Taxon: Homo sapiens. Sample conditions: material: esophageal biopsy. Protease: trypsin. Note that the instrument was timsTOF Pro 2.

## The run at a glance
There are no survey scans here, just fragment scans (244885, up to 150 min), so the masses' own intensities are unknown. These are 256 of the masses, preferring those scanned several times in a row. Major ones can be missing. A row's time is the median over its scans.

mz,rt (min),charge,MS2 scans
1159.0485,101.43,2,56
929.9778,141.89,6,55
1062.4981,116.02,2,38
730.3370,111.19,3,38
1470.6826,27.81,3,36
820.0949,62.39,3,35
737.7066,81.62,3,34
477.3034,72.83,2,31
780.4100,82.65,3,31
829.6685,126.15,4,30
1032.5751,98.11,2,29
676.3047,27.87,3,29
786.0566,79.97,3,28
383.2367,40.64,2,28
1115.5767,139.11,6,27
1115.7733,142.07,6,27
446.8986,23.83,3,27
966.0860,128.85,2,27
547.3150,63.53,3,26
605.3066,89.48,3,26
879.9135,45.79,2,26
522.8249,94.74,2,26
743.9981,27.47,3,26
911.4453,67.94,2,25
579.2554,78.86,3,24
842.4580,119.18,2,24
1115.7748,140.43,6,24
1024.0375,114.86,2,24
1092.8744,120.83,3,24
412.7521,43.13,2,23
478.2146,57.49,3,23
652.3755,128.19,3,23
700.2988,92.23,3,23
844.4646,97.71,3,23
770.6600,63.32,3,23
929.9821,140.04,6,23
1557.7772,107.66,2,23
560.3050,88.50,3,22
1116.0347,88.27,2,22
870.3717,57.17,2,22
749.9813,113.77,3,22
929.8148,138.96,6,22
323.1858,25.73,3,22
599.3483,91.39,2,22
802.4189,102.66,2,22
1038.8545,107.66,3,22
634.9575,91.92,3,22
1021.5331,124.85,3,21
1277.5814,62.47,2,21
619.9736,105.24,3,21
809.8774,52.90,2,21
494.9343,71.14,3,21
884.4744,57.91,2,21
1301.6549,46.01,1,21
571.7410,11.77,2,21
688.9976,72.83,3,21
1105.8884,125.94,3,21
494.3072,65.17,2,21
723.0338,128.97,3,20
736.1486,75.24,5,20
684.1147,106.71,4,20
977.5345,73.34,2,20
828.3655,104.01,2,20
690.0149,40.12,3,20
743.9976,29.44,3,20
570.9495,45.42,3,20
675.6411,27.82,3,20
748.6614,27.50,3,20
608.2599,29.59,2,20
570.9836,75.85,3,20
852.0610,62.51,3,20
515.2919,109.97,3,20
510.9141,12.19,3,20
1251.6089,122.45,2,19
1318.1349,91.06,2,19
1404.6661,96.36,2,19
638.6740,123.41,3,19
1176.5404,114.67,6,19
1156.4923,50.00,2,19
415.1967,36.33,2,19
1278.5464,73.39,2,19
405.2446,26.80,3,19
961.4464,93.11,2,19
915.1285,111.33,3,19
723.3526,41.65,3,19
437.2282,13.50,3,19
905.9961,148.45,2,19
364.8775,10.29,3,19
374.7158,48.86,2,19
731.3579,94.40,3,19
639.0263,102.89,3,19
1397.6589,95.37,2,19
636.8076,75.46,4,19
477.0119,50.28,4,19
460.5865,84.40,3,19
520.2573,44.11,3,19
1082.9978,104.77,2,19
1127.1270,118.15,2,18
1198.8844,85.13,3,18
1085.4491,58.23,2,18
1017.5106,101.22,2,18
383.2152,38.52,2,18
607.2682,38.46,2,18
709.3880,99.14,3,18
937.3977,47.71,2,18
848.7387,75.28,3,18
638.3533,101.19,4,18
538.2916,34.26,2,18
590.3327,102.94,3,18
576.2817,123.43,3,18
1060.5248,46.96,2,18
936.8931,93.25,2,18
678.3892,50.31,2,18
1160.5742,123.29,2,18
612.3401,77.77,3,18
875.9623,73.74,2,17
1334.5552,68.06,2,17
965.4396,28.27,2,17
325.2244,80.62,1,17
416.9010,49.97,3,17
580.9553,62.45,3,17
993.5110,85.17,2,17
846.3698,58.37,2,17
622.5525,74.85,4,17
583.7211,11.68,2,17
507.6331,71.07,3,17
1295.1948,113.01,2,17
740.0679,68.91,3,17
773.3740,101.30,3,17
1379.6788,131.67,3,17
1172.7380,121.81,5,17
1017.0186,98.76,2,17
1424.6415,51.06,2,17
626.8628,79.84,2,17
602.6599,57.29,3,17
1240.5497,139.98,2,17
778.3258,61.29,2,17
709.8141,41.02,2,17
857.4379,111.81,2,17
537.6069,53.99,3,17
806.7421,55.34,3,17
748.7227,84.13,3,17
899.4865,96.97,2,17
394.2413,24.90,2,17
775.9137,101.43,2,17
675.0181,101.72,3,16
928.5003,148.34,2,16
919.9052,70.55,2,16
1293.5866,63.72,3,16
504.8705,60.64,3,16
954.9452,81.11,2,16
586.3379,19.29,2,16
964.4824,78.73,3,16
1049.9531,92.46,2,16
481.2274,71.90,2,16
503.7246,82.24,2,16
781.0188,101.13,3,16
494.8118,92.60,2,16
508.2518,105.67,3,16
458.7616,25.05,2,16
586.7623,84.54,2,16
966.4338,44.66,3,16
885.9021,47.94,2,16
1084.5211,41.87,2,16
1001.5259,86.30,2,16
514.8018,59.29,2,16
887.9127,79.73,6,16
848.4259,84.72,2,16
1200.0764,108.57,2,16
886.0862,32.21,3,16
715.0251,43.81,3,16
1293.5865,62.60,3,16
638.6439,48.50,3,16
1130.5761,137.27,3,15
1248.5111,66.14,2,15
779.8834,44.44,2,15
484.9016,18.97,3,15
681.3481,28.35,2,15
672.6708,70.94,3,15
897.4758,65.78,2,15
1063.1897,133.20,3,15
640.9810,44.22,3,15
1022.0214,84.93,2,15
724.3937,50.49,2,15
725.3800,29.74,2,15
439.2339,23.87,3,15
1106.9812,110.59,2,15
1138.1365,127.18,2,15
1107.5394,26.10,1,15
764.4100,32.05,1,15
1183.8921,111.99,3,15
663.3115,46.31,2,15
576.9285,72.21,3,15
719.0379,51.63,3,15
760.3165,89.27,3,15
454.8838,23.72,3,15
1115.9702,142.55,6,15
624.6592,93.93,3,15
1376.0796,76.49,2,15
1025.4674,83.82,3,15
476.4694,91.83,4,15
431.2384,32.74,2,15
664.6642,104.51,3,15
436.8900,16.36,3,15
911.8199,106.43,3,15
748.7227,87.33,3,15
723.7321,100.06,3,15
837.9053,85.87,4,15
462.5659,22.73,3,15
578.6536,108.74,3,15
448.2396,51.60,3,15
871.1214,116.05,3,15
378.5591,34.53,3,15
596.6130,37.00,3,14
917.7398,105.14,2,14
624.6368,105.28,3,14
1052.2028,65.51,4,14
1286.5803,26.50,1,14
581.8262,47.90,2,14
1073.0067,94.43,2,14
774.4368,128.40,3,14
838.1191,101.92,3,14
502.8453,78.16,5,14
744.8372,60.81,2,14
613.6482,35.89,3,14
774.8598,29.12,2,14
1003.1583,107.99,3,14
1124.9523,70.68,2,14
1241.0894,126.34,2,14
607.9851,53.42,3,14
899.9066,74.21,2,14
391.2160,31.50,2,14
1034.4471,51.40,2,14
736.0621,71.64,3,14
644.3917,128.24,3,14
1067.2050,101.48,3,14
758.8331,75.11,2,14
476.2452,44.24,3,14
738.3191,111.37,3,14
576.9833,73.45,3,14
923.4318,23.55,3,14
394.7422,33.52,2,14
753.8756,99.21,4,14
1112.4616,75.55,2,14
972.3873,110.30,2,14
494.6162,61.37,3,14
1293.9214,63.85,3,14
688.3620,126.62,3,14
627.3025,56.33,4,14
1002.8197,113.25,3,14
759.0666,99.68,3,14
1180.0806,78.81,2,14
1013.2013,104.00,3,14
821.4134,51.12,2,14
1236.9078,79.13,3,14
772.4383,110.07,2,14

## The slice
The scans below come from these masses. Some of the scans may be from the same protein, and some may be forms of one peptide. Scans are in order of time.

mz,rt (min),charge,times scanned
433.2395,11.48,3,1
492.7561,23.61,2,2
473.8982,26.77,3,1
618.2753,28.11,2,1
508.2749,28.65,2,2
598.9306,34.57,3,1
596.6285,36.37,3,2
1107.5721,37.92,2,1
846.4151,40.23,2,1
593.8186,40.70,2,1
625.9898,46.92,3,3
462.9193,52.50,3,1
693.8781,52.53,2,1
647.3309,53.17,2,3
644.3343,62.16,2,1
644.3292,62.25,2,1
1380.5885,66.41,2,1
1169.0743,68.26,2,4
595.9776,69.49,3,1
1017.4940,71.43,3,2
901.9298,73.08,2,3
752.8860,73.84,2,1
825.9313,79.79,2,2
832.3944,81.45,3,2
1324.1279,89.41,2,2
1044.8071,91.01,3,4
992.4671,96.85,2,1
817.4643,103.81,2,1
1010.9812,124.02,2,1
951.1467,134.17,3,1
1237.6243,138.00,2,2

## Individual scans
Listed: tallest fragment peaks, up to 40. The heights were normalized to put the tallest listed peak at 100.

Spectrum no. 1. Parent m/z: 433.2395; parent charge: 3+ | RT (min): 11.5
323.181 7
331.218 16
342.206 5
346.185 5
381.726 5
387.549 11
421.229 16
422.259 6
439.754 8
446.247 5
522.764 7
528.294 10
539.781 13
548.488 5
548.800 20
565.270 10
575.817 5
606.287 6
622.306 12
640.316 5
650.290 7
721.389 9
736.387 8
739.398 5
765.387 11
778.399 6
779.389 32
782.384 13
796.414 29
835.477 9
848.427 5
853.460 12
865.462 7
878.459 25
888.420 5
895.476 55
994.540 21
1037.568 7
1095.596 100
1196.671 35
Shortlist:
- TTTVVGGHVDRR	0.99
From: Beta/gamma crystallin domain-containing protein 2 (CRYBG2, Q8N1P7)
Peak identities: 331.218 is y2; 446.247 is y3; 739.398 is y6; 796.414 is y7; 895.476 is y8; 994.540 is y9; 1095.596 is y10; 1196.671 is y11; 528.294 is y4-NH3; 721.389 is y6-H2O; 778.399 is y7-H2O; 779.389 is y7-NH3; 878.459 is y8-NH3; 539.781 is y10-NH3^2

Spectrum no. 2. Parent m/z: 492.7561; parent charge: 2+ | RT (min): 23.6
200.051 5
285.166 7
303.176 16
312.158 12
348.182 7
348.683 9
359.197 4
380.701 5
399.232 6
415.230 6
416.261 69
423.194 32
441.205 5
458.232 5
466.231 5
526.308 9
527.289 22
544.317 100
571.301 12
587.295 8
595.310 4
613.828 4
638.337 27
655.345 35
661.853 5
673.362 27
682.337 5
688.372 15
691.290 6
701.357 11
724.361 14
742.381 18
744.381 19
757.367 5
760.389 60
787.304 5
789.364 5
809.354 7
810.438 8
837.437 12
Shortlist:
- (pyro)-QLSEQLQR	0.40
- (pyro)-QLESQLQR	0.35
- something else	0.25
Peak identities (best match): 303.176 is y2; 416.261 is y3; 544.317 is y4; 673.362 is y5; 760.389 is y6; 380.701 is y6^2; 312.158 is b3; 441.205 is b4; 682.337 is b6; 285.166 is y2-H2O; 399.232 is y3-NH3; 526.308 is y4-H2O; 527.289 is y4-NH3; 655.345 is y5-H2O; 742.381 is y6-H2O; 423.194 is b4-H2O

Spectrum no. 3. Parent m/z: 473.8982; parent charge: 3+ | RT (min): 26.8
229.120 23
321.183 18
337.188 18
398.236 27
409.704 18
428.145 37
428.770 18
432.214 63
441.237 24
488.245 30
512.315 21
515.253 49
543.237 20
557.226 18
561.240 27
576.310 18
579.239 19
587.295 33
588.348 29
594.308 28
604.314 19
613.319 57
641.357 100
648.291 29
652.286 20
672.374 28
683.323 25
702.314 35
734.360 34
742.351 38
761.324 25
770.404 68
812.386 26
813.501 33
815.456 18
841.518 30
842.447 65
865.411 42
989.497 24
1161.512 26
Shortlist:
- IRELEEAM(ox)AGER	0.90
From: Lamin-B2 (LMNB2, Q03252)
Peak identities: 432.214 is y4; 512.315 is b4; 641.357 is b5; 321.183 is b5^2; 770.404 is b6; 515.253 is y5-CH4SO; 561.240 is y5-H2O; 761.324 is y7-H2O

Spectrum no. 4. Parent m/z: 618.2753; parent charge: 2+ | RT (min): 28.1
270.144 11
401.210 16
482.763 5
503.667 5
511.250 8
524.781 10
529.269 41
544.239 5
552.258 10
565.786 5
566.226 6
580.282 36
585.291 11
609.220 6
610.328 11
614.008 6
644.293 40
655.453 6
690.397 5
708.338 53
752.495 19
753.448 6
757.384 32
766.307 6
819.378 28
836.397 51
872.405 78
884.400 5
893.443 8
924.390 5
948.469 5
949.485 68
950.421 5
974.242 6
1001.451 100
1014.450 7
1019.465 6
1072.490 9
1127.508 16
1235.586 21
Shortlist:
- YAEDLDQPER	0.99
From: SAM and SH3 domain-containing protein 1 (SASH1, O94885)
Peak identities: 401.210 is y3; 529.269 is y4; 644.293 is y5; 757.384 is y6; 872.405 is y7; 1001.451 is y8; 1072.490 is y9; 511.250 is y4-H2O

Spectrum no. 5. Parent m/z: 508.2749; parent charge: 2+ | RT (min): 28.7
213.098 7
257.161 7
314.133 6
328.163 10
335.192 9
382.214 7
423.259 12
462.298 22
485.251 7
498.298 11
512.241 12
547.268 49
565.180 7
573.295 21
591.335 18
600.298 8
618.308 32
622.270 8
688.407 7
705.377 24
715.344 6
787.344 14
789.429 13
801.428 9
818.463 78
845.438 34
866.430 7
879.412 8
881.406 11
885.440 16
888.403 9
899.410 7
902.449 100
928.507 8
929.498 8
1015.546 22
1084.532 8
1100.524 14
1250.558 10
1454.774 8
Shortlist:
- LGGGLAPDTSK	0.99
From: SAM and SH3 domain-containing protein 1 (SASH1, O94885)
Peak identities: 335.192 is y3; 547.268 is y5; 618.308 is y6; 845.438 is y9; 902.449 is y10; 600.298 is y6-H2O; 885.440 is y10-NH3; 1015.546 is parent; 314.133 is int. PDT

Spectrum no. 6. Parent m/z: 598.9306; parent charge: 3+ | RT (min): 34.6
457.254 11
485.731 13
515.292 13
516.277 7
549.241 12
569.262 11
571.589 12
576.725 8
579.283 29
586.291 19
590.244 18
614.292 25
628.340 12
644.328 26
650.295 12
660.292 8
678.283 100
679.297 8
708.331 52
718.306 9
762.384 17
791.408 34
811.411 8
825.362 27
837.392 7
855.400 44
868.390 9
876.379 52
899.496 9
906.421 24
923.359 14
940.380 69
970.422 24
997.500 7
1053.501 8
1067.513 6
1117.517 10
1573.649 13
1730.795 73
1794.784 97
Shortlist:
- RM(ox)TGSEFDFEEM(ox)KR	0.90
From: Rab GDP dissociation inhibitor beta (GDI2, P50395)
Peak identities: 579.283 is y4; 708.331 is y5; 855.400 is y6; 970.422 is y7; 549.241 is b5; 678.283 is b6; 825.362 is b7; 940.380 is b8; 515.292 is y4-CH4SO; 837.392 is y6-H2O; 906.421 is y7-CH4SO; 1053.501 is y8-CH4SO; 876.379 is b8-CH4SO; 923.359 is b8-NH3

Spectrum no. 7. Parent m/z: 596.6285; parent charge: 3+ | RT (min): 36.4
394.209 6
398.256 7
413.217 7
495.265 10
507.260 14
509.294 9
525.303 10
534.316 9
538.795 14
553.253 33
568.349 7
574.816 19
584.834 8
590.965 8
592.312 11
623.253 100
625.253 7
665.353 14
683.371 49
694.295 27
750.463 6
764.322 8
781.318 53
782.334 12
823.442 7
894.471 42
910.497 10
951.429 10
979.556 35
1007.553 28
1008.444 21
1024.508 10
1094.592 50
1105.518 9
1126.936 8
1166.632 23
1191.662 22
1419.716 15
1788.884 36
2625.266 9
Shortlist:
- RKDVPSPGGLSAPSS(ph)PR	0.70
- RKDVPSPGGLSAPS(ph)SPR	0.15
- something else	0.15
From: Beta/gamma crystallin domain-containing protein 2 (CRYBG2, Q8N1P7)
Peak identities (best match): 623.253 is y5; 694.295 is y6; 781.318 is y7; 951.429 is y9; 1008.444 is y10; 1105.518 is y11; 553.253 is y11^2; 683.371 is b6; 894.471 is b9; 1007.553 is b10; 1094.592 is b11; 538.795 is b11-H2O^2; 574.816 is b12-NH3^2; 590.965 is parent-NH3^3

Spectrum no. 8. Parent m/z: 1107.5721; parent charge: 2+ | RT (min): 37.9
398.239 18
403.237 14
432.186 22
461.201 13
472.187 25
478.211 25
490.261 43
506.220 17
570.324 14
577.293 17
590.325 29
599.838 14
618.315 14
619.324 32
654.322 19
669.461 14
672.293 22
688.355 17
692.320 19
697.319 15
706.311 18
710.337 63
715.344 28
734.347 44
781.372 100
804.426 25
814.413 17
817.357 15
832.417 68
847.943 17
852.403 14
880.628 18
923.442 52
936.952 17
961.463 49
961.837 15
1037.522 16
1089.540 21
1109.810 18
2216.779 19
Shortlist: unknown

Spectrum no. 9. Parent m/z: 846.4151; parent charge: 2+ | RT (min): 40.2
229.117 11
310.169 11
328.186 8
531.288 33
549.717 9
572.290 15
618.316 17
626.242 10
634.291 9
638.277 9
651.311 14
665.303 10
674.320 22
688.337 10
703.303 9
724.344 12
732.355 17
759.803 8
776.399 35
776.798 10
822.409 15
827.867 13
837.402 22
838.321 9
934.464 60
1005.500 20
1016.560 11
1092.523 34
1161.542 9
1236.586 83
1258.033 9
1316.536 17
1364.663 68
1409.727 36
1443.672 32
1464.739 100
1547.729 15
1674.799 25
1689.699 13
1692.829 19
Shortlist:
- EVVQGSSASAASSPTWK	0.99
From: Beta/gamma crystallin domain-containing protein 2 (CRYBG2, Q8N1P7)
Peak identities: 531.288 is y4; 618.316 is y5; 776.399 is y7; 934.464 is y9; 1005.500 is y10; 1092.523 is y11; 1236.586 is y13; 1364.663 is y14; 732.355 is y15^2; 229.117 is b2; 328.186 is b3; 1161.542 is b13; 688.337 is y6-NH3; 674.320 is y14-NH3^2; 837.402 is parent-H2O^2

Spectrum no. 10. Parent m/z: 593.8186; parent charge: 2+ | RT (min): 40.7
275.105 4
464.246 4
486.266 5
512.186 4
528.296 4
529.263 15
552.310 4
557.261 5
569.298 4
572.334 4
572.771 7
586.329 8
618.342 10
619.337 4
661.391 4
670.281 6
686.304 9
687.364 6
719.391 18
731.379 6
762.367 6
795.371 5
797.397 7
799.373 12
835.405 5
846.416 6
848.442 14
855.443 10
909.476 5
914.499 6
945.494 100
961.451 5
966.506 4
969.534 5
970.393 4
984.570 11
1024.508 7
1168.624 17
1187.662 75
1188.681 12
Shortlist:
- QLPETGTAELK	0.90
From: Beta/gamma crystallin domain-containing protein 2 (CRYBG2, Q8N1P7)
Peak identities: 618.342 is y6; 719.391 is y7; 848.442 is y8; 945.494 is y9; 569.298 is b5; 464.246 is y9-H2O^2; 557.261 is int. PETGTA

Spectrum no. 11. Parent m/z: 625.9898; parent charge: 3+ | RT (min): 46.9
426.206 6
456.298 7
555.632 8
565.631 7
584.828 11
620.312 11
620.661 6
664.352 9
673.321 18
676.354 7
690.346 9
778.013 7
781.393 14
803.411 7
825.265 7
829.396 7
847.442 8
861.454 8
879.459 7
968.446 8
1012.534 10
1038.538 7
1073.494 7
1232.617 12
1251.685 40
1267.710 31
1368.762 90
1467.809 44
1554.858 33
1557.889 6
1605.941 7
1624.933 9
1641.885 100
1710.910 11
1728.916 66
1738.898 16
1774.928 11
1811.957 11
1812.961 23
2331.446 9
Shortlist:
- M(ox)SSSVTVRPVSSGEALPR	0.99
From: Beta/gamma crystallin domain-containing protein 2 (CRYBG2, Q8N1P7)
Peak identities: 456.298 is y4; 1012.534 is y10; 584.828 is y11^2; 1267.710 is y12; 1368.762 is y13; 1467.809 is y14; 1554.858 is y15; 1641.885 is y16; 1728.916 is y17; 1710.910 is y17-H2O; 620.312 is parent-NH3^3

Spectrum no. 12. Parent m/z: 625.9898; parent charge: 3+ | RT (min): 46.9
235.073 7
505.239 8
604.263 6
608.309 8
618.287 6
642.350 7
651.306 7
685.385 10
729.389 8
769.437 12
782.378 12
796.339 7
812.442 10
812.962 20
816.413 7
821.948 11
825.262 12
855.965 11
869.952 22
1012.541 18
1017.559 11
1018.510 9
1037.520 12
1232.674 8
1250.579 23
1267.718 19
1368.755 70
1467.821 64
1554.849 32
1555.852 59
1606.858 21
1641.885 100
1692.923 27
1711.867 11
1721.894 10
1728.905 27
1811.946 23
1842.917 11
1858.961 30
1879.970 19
Same precursor as scan 11 and at about the same time. Shared peaks include scan 11's y10, y12, y13, y14, y15, y16 and y17.
Shortlist:
- M(ox)SSSVTVRPVSSGEALPR	0.99
From: Beta/gamma crystallin domain-containing protein 2 (CRYBG2, Q8N1P7)
Peak identities: 642.350 is y6; 729.389 is y7; 816.413 is y8; 1012.541 is y10; 1267.718 is y12; 1368.755 is y13; 1467.821 is y14; 1554.849 is y15; 1641.885 is y16; 1728.905 is y17; 235.073 is b2; 812.442 is y16-H2O^2; 1711.867 is y17-NH3; 855.965 is y17-H2O^2; 1555.852 is y15 13C

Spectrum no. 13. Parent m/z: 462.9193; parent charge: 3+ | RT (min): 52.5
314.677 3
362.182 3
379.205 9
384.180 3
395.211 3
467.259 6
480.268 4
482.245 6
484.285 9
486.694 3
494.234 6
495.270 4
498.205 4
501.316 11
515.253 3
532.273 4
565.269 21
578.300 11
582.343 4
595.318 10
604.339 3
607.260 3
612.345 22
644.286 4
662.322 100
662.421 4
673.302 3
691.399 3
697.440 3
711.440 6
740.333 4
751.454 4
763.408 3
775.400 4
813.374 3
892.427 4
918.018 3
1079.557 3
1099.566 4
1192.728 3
Shortlist:
- NKLQQLPADFGR	0.99
From: Leucine-rich repeat-containing protein 59 (LRRC59, Q96AG4)
Peak identities: 379.205 is y3; 494.234 is y4; 565.269 is y5; 662.322 is y6; 775.400 is y7; 484.285 is b4; 612.345 is b5; 578.300 is b10^2; 362.182 is y3-NH3; 467.259 is b4-NH3; 595.318 is b5-NH3

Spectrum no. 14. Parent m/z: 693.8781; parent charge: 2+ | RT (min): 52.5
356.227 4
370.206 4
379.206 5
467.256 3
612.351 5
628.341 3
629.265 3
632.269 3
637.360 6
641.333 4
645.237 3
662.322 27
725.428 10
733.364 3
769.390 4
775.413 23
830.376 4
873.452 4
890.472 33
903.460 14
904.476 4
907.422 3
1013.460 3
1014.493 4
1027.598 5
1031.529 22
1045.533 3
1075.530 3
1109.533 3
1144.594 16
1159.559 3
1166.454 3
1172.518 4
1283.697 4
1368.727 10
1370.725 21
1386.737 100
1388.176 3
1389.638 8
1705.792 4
The same neutral mass as scan 13, at another charge and at about the same time. Recurring here: scan 13's b5, y3, y6 and y7.
Shortlist:
- NKLQQLPADFGR	0.99
From: Leucine-rich repeat-containing protein 59 (LRRC59, Q96AG4)
Peak identities: 379.206 is y3; 662.322 is y6; 775.413 is y7; 903.460 is y8; 1031.529 is y9; 1144.594 is y10; 356.227 is b3; 612.351 is b5; 725.428 is b6; 1014.493 is y9-NH3; 628.341 is y11-NH3^2; 467.256 is b4-NH3; 1386.737 is parent; 370.206 is int. LQQ

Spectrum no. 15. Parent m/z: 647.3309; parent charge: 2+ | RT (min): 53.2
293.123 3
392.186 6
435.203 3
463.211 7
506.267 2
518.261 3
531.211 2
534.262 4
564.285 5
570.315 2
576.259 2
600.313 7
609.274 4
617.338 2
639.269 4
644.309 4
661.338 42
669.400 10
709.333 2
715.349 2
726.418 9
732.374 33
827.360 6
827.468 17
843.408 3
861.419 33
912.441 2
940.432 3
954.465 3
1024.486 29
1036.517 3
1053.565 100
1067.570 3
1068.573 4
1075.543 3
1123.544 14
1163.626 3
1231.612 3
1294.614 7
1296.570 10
Shortlist:
- AVVYEAPGFQGR	0.99
From: Beta/gamma crystallin domain-containing protein 2 (CRYBG2, Q8N1P7)
Peak identities: 564.285 is y5; 661.338 is y6; 732.374 is y7; 861.419 is y8; 1024.486 is y9; 1123.544 is y10; 644.309 is y6-NH3; 715.349 is y7-NH3; 843.408 is y8-H2O

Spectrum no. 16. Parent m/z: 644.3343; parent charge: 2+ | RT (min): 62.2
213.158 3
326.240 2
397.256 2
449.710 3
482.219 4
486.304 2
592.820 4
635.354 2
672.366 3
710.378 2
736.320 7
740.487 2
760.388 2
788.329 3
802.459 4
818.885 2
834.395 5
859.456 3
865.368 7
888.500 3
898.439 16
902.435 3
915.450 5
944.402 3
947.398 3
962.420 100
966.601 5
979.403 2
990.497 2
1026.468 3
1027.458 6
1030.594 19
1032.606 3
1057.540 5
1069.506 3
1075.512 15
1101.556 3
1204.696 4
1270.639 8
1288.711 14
Shortlist:
- LVLPEGDM(ox)ELR	0.90
From: Beta/gamma crystallin domain-containing protein 2 (CRYBG2, Q8N1P7)
Peak identities: 736.320 is y6; 865.368 is y7; 962.420 is y8; 1075.512 is y9; 213.158 is b2; 326.240 is b3; 944.402 is y8-H2O

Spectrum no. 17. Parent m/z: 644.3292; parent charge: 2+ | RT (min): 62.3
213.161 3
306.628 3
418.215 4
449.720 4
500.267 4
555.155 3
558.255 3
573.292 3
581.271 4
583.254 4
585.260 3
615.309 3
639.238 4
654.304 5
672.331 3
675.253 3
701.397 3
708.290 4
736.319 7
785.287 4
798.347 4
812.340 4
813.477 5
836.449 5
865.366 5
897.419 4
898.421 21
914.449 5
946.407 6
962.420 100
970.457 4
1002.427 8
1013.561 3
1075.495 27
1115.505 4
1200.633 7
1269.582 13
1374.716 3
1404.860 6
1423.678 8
Same precursor as scan 16 and at about the same time. Shared peaks include that scan's b2, y6, y7, y8 and y9.
Shortlist:
- LVLPEGDM(ox)ELR	0.90
From: Beta/gamma crystallin domain-containing protein 2 (CRYBG2, Q8N1P7)
Peak identities: 736.319 is y6; 865.366 is y7; 962.420 is y8; 1075.495 is y9; 213.161 is b2; 615.309 is y5-CH4SO; 672.331 is y6-CH4SO; 898.421 is y8-CH4SO

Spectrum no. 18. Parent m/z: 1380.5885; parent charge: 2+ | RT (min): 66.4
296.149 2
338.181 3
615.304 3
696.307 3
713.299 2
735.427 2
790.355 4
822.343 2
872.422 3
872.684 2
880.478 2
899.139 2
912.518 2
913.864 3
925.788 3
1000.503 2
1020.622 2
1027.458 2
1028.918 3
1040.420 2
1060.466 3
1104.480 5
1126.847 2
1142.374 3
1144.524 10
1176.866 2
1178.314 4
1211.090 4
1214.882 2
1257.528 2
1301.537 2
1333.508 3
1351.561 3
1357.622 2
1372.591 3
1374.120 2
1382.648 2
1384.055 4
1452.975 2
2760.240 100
Shortlist: unidentified

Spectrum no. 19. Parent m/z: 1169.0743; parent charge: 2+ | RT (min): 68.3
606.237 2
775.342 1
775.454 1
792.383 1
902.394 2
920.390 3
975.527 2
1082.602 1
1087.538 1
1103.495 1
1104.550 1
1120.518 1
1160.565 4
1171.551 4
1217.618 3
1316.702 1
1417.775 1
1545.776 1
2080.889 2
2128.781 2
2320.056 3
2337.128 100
Shortlist:
- SSGASSESVQTVNQAEVESLTVK	0.90
From: Oxidation resistance protein 1 (OXR1, Q8N573)
Peak identities: 775.454 is y7; 975.527 is y9; 1217.618 is y11; 1316.702 is y12; 1417.775 is y13; 606.237 is b7; 920.390 is b10; 1120.518 is b12; 902.394 is b10-H2O; 1103.495 is b12-NH3; 1160.565 is parent-NH3^2; 2337.128 is parent

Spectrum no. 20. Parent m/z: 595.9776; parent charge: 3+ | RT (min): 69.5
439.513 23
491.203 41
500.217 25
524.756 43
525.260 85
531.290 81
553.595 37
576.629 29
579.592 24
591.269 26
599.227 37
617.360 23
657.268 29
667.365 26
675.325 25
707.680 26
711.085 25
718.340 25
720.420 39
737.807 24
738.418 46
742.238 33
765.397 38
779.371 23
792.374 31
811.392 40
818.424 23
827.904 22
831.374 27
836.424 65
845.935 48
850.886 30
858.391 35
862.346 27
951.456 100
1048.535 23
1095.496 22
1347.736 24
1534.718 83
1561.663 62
Shortlist:
- EVVKGPGAPDASFPTWK	0.90
From: Beta/gamma crystallin domain-containing protein 2 (CRYBG2, Q8N1P7)
Peak identities: 531.290 is y4; 765.397 is y6; 836.424 is y7; 951.456 is y8; 524.756 is y9^2; 667.365 is b7; 738.418 is b8; 818.424 is y7-H2O; 811.392 is b16-H2O^2

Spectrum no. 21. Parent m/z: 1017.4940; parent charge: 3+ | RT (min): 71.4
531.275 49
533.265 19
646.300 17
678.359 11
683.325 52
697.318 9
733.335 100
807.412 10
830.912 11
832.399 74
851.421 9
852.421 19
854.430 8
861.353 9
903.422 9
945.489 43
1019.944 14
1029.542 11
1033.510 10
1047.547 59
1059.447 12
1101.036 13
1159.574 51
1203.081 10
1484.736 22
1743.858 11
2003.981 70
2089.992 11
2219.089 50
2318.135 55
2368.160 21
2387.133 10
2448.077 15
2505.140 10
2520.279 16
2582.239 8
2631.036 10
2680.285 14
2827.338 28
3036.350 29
Shortlist:
- VSPSPGGTPAPVPTGAEASTESQLVSDPTEGK	0.90
From: Beta/gamma crystallin domain-containing protein 2 (CRYBG2, Q8N1P7)
Peak identities: 531.275 is y5; 646.300 is y6; 733.335 is y7; 832.399 is y8; 945.489 is y9; 903.422 is y18^2; 2368.160 is y24; 2680.285 is y28; 683.325 is b8; 851.421 is b10; 1047.547 is b12; 2219.089 is b24; 2318.135 is b25; 1029.542 is b12-H2O; 1484.736 is b17-H2O; 1743.858 is b20-H2O; 2387.133 is b26-H2O

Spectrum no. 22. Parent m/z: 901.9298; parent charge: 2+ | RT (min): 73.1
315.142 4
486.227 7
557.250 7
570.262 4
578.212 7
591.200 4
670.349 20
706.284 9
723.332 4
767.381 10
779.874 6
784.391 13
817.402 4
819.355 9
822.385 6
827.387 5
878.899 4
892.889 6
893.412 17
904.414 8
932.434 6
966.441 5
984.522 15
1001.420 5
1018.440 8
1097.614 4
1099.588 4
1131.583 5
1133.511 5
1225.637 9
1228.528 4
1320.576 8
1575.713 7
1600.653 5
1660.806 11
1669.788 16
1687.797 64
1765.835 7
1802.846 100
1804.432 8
Shortlist:
- GNKDAAINSLLQM(ox)GEEP	0.99
From: Toll-interacting protein (TOLLIP, Q9H0E2)
Peak identities: 578.212 is y5; 706.284 is y6; 819.355 is y7; 932.434 is y8; 1133.511 is y10; 486.227 is b5; 670.349 is b7; 784.391 is b8; 984.522 is b10; 1097.614 is b11; 1225.637 is b12; 779.874 is b15^2; 1687.797 is b16; 767.381 is b8-NH3; 1669.788 is b16-H2O; 893.412 is parent-NH3^2; 1802.846 is parent

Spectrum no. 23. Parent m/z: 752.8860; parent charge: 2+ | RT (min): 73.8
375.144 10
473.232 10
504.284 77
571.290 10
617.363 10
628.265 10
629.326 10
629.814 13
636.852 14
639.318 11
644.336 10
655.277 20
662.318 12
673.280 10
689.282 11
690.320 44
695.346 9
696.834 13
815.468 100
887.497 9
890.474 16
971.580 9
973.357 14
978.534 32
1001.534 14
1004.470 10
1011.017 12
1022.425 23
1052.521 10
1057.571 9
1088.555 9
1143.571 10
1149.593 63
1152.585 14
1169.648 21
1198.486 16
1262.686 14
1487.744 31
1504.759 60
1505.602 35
Shortlist:
- NQLGNYPTLPLM(ox)K	0.99
From: SAM and SH3 domain-containing protein 1 (SASH1, O94885)
Peak identities: 504.284 is y4; 617.363 is y5; 815.468 is y7; 978.534 is y8; 1149.593 is y10; 1262.686 is y11; 690.320 is b6

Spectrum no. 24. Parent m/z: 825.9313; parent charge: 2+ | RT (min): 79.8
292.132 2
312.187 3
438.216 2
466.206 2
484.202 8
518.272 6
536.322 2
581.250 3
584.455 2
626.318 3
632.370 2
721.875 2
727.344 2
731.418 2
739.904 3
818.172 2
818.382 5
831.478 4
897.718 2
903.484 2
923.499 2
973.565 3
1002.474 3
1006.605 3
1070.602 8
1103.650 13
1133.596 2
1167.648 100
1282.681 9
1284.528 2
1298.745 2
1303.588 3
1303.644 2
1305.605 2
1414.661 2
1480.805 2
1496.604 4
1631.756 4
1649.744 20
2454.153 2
Shortlist:
- DGPVDPPAATVLPM(ox)VR	0.90
From: Beta/gamma crystallin domain-containing protein 2 (CRYBG2, Q8N1P7)
Peak identities: 518.272 is y4; 831.478 is y7; 973.565 is y9; 1070.602 is y10; 1167.648 is y11; 1282.681 is y12; 739.904 is y14^2; 484.202 is b5; 581.250 is b6; 1133.596 is b12; 1006.605 is y10-CH4SO; 1103.650 is y11-CH4SO; 1002.474 is b11-H2O

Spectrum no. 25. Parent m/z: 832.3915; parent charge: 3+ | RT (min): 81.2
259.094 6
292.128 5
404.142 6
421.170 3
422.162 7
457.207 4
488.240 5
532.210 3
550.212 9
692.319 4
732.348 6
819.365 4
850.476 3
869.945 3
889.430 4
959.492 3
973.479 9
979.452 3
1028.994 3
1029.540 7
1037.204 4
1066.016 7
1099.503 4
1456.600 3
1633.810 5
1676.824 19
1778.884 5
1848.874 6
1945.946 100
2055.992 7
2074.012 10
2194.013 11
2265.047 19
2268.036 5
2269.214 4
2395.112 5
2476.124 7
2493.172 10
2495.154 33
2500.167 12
Shortlist:
- EEYQPATPGLGM(ox)FVEVKDPEDK	0.90
From: Transmembrane emp24 domain-containing protein 9 (TMED9, Q9BVK6)
Peak identities: 488.240 is y4; 1676.824 is y15; 889.430 is y16^2; 1848.874 is y17; 1945.946 is y18; 973.479 is y18^2; 2074.012 is y19; 259.094 is b2; 422.162 is b3; 550.212 is b4; 819.365 is b7; 2055.992 is y19-H2O; 1028.994 is y19-NH3^2; 404.142 is b3-H2O; 532.210 is b4-H2O; 2495.154 is parent; 292.128 is int. YQ; 421.170 is int. EYQ

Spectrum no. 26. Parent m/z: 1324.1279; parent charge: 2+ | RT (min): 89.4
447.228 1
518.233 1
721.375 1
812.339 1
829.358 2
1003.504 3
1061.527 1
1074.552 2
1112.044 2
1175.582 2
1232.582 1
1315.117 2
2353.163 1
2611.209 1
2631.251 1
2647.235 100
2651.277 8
Shortlist:
- GANDQGASGALSSDLELPENPYSQVK	0.60
- something else	0.40
From: Cingulin (CGN, Q9P2M7), if the peptide is right
Peak identities: 721.375 is y6; 1061.527 is y9; 829.358 is b10; 1315.117 is parent-H2O^2; 2647.235 is parent

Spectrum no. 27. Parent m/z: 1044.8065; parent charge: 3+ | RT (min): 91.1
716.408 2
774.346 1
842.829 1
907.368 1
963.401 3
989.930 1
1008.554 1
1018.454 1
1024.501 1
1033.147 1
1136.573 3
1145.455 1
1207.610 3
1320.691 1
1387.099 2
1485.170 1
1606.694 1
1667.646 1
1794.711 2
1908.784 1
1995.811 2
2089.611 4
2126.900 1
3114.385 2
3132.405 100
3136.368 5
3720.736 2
Shortlist:
- EQEM(ox)TEMRDVM(diox)QQQLAEYQELLDVK	0.15
- EQEM(ox)TEM(diox)RDVMQQQLAEYQELLDVK	0.10
- EQEMTEM(diox)RDVM(ox)QQQLAEYQELLDVK	0.10
- something else	0.65
From: Lamin-B2 (LMNB2, Q03252), if the peptide is right
Peak identities (best match): 716.408 is y6; 1136.573 is y9; 1207.610 is y10; 1320.691 is y11; 842.829 is b13^2; 963.401 is b15^2; 1794.711 is b14-H2O; 1908.784 is b15-NH3; 3132.405 is parent

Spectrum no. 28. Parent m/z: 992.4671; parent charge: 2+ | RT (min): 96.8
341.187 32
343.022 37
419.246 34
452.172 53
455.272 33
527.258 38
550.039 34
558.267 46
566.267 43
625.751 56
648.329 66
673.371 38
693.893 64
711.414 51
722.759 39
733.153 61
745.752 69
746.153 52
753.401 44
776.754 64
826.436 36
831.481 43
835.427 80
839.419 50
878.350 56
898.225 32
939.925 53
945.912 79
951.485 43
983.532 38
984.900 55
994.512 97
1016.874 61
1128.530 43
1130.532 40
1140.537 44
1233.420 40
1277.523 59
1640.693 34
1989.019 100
Shortlist: none found

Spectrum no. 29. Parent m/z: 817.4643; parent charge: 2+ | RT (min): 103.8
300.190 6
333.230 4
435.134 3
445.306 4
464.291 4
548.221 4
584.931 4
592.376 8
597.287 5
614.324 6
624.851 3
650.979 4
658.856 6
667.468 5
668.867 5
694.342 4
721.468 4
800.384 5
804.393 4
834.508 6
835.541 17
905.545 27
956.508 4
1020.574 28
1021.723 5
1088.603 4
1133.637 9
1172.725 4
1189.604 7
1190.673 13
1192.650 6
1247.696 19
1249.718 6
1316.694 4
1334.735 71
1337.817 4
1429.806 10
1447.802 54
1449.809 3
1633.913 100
Shortlist:
- SVISGGLDALEFIGKK	0.99
From: Protein FAM114A2 (FAM114A2, Q9NRY5)
Peak identities: 445.306 is y4; 592.376 is y5; 834.508 is y7; 905.545 is y8; 1020.574 is y9; 1133.637 is y10; 1190.673 is y11; 1247.696 is y12; 1334.735 is y13; 1447.802 is y14; 300.190 is b3; 1189.604 is b12; 658.856 is y13-H2O^2; 1429.806 is y14-H2O; 1633.913 is parent

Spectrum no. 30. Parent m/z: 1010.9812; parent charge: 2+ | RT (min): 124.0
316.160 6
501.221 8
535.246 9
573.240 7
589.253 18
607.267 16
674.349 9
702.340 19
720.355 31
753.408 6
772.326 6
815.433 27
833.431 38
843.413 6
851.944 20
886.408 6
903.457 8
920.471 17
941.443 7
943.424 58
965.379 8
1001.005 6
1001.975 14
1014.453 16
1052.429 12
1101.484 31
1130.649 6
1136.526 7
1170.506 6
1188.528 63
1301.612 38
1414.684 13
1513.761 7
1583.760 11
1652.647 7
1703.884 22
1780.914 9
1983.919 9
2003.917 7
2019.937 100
Shortlist:
- GTDFSVLLSSAGDSFSQFR	0.90
From: Cell death regulator Aven (AVEN, Q9NQS1)
Peak identities: 886.408 is y7; 943.424 is y8; 1014.453 is y9; 1101.484 is y10; 1188.528 is y11; 1301.612 is y12; 1414.684 is y13; 1513.761 is y14; 607.267 is b6; 720.355 is b7; 833.431 is b8; 920.471 is b9; 1170.506 is y11-H2O; 1583.760 is y15-NH3; 589.253 is b6-H2O; 702.340 is b7-H2O; 815.433 is b8-H2O; 1001.975 is parent-H2O^2

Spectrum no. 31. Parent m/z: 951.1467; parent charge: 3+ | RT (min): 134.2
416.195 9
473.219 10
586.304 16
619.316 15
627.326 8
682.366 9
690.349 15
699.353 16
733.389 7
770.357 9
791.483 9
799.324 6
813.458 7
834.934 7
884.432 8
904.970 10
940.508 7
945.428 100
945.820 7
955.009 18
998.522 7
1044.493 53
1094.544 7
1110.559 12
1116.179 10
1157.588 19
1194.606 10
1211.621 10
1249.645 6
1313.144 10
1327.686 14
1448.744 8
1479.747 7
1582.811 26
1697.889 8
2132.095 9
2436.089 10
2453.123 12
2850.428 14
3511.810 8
Shortlist:
- NIQVDEANLLTWQGLIVPDNPPYNK	0.55
- KYEDVKPLETQPAEIAEKETLEYK	0.05
- something else	0.40
From: Ubiquitin-conjugating enzyme E2 L5 (UBE2L5, A0A1B0GUS4), if the peptide is right
Peak identities (best match): 770.357 is b7; 1110.559 is b10; 1211.621 is b11; 1582.811 is b14; 1194.606 is b11-NH3

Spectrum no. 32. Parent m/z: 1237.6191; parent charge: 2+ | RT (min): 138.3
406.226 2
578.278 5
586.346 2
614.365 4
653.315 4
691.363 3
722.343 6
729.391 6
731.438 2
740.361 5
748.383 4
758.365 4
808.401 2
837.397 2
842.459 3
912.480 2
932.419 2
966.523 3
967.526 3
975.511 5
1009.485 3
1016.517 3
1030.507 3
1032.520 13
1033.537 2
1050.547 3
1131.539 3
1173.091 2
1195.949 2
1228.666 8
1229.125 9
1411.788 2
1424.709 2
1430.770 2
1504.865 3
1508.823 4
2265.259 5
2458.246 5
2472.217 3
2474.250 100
Shortlist:
- LVSDDLDSSLANLVGNLGIGN(deam)GTTK	0.85
- something else	0.15
From: Phosphatidylinositol-binding clathrin assembly protein (PICALM, Q13492)
Peak identities: 406.226 is y4; 578.278 is y6; 691.363 is y7; 748.383 is y8; 975.511 is y10; 1032.520 is y11; 758.365 is b7; 932.419 is b9; 1424.709 is b14-H2O; 1229.125 is parent-NH3^2; 2474.250 is parent

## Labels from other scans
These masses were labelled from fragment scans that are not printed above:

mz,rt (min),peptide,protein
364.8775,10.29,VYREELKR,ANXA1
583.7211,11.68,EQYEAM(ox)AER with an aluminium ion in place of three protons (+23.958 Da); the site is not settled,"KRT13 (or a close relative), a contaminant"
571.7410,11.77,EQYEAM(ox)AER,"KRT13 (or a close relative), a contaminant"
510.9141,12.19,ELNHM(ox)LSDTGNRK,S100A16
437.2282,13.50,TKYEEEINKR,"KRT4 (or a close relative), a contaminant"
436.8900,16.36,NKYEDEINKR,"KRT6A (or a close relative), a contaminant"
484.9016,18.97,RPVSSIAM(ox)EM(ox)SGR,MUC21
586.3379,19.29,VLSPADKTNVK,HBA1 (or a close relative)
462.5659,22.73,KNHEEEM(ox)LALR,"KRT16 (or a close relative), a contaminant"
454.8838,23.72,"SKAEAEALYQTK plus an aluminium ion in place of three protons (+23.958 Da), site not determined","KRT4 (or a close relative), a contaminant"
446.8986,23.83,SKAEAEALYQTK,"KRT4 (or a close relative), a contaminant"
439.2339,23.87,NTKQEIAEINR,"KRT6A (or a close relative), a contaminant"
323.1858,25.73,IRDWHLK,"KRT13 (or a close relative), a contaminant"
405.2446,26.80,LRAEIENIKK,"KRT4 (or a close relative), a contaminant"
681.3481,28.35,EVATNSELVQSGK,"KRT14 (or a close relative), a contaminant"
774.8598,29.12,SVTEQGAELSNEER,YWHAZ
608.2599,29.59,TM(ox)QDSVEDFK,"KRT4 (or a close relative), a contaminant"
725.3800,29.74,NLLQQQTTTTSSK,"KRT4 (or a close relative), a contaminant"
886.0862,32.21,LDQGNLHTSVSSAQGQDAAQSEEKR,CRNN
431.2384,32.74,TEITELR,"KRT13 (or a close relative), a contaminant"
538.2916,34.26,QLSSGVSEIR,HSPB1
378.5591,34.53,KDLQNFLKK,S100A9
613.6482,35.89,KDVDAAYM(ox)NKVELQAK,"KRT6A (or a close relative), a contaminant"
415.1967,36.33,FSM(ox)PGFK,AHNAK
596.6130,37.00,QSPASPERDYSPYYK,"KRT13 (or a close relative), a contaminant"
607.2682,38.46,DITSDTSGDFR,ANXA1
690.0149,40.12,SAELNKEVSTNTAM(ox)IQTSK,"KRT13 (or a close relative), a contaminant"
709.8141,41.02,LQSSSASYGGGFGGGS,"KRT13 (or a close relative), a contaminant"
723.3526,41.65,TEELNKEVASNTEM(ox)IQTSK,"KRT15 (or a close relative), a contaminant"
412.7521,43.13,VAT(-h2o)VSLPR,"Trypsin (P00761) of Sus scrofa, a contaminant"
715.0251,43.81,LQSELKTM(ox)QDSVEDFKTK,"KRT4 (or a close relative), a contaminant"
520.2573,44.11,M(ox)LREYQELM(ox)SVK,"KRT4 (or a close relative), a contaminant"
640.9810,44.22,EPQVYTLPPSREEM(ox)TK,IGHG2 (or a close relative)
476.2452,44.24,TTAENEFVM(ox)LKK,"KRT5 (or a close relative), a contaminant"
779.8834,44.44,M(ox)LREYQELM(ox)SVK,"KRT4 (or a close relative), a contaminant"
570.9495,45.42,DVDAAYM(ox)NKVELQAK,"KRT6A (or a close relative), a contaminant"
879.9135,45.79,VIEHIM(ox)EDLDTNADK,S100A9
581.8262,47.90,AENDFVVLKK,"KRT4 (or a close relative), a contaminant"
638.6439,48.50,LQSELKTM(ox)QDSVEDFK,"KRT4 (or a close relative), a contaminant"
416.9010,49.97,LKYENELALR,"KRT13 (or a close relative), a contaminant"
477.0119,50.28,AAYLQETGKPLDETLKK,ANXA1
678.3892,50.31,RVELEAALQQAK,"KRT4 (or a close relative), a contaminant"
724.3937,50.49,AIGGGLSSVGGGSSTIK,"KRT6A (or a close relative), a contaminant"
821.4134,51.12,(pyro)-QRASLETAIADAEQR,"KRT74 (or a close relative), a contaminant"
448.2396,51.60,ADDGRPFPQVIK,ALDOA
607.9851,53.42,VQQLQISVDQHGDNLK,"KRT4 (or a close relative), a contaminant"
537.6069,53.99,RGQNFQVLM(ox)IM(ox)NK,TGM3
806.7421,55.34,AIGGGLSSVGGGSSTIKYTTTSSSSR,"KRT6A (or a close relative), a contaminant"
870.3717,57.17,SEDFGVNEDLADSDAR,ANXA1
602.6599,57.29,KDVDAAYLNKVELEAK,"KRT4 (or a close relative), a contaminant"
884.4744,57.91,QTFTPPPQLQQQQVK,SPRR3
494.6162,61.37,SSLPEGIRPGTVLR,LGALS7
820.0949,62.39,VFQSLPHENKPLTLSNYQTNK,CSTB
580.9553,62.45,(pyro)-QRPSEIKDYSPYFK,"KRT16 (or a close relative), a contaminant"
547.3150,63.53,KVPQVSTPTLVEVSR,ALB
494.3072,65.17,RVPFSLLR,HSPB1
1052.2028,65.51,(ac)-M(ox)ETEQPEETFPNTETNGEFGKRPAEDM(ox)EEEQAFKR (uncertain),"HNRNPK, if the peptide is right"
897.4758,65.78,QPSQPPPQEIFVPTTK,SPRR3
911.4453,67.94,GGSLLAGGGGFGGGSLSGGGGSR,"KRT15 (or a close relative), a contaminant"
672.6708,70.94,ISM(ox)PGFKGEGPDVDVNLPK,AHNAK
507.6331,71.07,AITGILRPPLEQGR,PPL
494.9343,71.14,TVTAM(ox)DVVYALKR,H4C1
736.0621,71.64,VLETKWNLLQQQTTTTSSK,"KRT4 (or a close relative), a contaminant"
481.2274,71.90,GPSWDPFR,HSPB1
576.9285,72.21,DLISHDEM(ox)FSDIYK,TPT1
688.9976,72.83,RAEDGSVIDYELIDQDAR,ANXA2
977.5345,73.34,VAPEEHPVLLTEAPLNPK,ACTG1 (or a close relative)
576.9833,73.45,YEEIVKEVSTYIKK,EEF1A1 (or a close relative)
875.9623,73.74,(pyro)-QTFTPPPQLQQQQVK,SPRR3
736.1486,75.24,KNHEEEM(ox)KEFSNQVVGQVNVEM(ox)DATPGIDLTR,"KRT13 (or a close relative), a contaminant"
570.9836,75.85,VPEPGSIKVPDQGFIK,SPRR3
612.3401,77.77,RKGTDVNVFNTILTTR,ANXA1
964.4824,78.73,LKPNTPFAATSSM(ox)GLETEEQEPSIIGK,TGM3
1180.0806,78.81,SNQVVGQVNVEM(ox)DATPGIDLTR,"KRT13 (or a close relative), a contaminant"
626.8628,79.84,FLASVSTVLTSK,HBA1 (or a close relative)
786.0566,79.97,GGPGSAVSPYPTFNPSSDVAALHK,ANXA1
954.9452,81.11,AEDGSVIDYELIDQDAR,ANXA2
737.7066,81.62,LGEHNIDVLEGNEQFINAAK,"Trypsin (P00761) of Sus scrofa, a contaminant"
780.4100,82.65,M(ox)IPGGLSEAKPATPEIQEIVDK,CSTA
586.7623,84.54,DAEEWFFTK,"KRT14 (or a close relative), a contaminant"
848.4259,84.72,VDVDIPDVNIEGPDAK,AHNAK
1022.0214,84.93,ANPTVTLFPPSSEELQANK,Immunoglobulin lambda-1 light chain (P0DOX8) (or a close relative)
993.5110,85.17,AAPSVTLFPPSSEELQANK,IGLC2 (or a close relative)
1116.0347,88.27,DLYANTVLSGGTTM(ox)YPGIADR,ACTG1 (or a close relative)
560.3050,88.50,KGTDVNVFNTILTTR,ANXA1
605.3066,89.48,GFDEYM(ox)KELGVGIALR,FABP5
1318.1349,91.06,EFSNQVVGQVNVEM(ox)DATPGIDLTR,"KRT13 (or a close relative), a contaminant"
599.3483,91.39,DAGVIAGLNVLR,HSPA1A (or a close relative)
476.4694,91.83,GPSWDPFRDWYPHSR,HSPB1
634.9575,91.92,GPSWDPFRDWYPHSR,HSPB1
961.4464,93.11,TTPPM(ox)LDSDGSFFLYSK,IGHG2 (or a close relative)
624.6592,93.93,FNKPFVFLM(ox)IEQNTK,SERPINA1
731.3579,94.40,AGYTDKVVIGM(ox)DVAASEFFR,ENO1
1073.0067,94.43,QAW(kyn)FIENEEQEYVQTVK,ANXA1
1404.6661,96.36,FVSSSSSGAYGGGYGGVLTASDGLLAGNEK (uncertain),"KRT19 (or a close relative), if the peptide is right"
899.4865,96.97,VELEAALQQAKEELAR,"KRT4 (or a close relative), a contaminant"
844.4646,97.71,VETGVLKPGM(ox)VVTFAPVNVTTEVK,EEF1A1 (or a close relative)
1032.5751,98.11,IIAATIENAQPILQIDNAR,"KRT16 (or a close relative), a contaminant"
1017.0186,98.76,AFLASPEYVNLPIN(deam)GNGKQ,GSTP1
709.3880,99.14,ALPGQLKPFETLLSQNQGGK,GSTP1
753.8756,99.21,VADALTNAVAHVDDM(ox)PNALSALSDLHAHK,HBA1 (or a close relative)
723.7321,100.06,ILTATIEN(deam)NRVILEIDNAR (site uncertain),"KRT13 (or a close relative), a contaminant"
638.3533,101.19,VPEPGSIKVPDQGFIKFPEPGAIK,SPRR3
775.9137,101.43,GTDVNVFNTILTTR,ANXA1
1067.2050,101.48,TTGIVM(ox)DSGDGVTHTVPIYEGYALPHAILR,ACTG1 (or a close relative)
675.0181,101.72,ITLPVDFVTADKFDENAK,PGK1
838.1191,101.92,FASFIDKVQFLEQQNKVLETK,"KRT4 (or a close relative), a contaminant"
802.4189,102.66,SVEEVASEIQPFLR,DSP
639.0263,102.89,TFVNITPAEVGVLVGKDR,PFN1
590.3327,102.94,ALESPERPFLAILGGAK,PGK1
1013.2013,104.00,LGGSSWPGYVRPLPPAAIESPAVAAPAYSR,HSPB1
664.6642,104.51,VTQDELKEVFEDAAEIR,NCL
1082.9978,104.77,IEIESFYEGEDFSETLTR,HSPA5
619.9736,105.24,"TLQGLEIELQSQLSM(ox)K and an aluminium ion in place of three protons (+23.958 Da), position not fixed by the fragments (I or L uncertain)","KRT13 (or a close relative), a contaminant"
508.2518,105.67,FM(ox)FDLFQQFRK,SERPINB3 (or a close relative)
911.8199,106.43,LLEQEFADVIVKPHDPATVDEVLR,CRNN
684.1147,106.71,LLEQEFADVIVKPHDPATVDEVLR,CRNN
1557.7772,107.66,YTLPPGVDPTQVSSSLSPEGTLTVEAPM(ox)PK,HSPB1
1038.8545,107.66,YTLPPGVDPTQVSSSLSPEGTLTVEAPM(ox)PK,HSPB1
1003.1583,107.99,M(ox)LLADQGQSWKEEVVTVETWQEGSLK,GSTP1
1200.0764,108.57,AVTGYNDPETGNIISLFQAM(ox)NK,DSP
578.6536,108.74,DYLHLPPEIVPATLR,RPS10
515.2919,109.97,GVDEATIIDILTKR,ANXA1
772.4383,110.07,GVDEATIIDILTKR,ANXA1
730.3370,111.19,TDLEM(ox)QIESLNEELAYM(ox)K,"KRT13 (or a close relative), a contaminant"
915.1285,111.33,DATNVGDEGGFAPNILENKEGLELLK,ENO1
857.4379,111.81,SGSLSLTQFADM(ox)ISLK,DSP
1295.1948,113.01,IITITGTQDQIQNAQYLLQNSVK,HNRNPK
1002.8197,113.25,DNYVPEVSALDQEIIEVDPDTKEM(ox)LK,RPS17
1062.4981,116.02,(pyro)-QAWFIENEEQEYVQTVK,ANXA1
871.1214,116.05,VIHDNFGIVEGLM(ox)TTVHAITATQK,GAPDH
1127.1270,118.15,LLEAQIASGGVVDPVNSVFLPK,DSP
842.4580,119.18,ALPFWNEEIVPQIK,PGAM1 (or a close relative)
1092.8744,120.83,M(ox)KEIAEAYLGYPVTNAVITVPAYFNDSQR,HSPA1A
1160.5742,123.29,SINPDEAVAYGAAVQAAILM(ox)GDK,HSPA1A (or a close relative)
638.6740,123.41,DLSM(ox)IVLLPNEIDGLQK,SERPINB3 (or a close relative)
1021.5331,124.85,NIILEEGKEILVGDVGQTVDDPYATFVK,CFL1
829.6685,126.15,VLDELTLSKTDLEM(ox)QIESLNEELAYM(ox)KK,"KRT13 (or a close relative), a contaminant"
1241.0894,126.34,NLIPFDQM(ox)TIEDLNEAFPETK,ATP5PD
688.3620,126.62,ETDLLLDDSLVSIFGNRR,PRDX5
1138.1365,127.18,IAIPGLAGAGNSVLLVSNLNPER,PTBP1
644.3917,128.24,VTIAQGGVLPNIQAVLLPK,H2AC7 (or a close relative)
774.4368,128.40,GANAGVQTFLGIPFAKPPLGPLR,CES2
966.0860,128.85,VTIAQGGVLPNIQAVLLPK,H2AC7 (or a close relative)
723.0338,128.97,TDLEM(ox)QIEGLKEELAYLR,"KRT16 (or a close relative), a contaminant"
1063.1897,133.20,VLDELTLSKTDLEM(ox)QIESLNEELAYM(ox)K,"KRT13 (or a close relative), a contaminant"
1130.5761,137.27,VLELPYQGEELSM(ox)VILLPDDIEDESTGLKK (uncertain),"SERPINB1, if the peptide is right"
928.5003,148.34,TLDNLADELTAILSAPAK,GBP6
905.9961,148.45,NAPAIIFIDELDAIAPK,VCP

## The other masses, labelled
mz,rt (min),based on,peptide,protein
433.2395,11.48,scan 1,TTTVVGGHVDRR,CRYBG2
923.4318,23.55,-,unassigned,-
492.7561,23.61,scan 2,(pyro)-QLSEQLQR (only a guess),-
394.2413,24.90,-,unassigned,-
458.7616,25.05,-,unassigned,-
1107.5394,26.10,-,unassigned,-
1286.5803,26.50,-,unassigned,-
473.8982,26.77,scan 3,IRELEEAM(ox)AGER,LMNB2
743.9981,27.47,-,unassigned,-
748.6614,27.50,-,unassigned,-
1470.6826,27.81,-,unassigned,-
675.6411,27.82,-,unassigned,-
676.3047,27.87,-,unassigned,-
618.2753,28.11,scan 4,YAEDLDQPER,SASH1
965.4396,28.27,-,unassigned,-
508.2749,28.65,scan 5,LGGGLAPDTSK,SASH1
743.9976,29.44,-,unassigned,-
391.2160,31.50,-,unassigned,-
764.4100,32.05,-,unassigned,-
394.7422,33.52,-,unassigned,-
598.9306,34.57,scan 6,RM(ox)TGSEFDFEEM(ox)KR,GDI2
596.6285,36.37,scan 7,RKDVPSPGGLSAPSS(ph)PR (site uncertain),CRYBG2
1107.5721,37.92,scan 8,unassigned,-
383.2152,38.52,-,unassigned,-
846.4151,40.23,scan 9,EVVQGSSASAASSPTWK,CRYBG2
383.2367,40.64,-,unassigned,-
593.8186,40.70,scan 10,QLPETGTAELK,CRYBG2
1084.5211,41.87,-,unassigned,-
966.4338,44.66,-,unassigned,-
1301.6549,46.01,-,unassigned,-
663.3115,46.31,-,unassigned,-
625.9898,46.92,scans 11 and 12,M(ox)SSSVTVRPVSSGEALPR,CRYBG2
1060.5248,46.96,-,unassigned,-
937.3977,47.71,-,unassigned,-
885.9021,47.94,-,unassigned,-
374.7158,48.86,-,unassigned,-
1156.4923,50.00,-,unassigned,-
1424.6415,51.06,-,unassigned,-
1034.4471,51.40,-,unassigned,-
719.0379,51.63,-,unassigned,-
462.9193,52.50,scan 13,NKLQQLPADFGR,LRRC59
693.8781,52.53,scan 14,NKLQQLPADFGR,LRRC59
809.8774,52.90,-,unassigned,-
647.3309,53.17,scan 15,AVVYEAPGFQGR,CRYBG2
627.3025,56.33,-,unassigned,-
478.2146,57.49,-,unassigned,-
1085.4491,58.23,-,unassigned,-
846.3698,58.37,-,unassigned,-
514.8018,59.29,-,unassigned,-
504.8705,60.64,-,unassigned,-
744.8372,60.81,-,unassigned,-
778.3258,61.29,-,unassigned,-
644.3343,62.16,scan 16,LVLPEGDM(ox)ELR,CRYBG2
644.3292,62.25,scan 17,LVLPEGDM(ox)ELR,CRYBG2
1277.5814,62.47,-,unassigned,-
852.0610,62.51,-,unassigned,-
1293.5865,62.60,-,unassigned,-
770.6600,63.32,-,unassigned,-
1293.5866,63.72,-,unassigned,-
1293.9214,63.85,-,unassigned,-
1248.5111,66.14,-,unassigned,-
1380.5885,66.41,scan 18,unassigned,-
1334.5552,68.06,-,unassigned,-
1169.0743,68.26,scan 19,SSGASSESVQTVNQAEVESLTVK,OXR1
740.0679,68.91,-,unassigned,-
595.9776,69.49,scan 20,EVVKGPGAPDASFPTWK,CRYBG2
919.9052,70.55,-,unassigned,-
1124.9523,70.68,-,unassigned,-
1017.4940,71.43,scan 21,VSPSPGGTPAPVPTGAEASTESQLVSDPTEGK,CRYBG2
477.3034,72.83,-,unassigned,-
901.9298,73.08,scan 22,GNKDAAINSLLQM(ox)GEEP,TOLLIP
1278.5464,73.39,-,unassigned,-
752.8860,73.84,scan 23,NQLGNYPTLPLM(ox)K,SASH1
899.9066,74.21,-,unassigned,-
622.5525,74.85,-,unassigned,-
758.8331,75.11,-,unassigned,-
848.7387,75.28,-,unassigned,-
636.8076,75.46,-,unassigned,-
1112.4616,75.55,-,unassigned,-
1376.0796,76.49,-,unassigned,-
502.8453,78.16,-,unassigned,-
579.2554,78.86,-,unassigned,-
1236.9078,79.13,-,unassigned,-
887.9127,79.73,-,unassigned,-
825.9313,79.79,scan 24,DGPVDPPAATVLPM(ox)VR,CRYBG2
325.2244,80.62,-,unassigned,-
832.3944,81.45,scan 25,EEYQPATPGLGM(ox)FVEVKDPEDK,TMED9
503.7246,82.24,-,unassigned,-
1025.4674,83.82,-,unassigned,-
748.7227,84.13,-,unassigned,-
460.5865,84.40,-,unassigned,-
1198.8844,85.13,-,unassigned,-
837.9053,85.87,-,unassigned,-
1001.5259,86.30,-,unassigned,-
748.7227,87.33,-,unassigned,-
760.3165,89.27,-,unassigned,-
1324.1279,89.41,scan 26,GANDQGASGALSSDLELPENPYSQVK (uncertain),"CGN, if the peptide is right"
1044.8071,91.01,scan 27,EQEM(ox)TEMRDVM(diox)QQQLAEYQELLDVK (only a guess),"LMNB2, if the peptide is right"
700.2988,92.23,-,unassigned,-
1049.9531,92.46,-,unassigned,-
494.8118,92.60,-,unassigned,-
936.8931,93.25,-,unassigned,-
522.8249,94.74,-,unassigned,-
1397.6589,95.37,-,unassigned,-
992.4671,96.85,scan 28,unassigned,-
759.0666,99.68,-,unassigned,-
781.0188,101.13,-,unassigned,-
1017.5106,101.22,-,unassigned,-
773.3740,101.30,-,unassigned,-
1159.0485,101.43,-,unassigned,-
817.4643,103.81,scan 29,SVISGGLDALEFIGKK,FAM114A2
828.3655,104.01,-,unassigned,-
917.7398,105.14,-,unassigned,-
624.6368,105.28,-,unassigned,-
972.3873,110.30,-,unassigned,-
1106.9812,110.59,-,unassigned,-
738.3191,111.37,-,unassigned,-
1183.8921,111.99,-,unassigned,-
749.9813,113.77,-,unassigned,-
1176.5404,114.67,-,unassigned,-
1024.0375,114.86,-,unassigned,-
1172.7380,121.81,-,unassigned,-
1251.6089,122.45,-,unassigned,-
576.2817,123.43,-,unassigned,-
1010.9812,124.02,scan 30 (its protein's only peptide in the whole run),GTDFSVLLSSAGDSFSQFR,AVEN (rests on one peptide)
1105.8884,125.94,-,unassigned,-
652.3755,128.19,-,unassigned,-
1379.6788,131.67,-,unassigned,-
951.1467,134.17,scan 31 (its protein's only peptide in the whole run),NIQVDEANLLTWQGLIVPDNPPYNK (uncertain),"UBE2L5, if the peptide is right (rests on one peptide)"
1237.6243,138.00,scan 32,LVSDDLDSSLANLVGNLGIGN(deam)GTTK,PICALM
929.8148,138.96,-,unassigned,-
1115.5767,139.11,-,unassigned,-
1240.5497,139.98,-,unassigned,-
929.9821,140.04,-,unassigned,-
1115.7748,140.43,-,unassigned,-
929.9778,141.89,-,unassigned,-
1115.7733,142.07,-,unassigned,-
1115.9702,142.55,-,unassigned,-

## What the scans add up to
- Scans 1, 7, 9, 10, 11, 12, 15, 16, 17, 20, 21 and 24: 10 peptides of Beta/gamma crystallin domain-containing protein 2 (CRYBG2, Q8N1P7). These scans cover residues 180-209, 276-286, 394-409, 427-443, 479-495, 530-546, 715-746, 1039-1049 and 1170-1181 of its 1661 residues.
- Scans 4, 5 and 23: 3 peptides of SAM and SH3 domain-containing protein 1 (SASH1, O94885). These scans cover residues 761-773, 787-797 and 1130-1139 of its 1247 residues.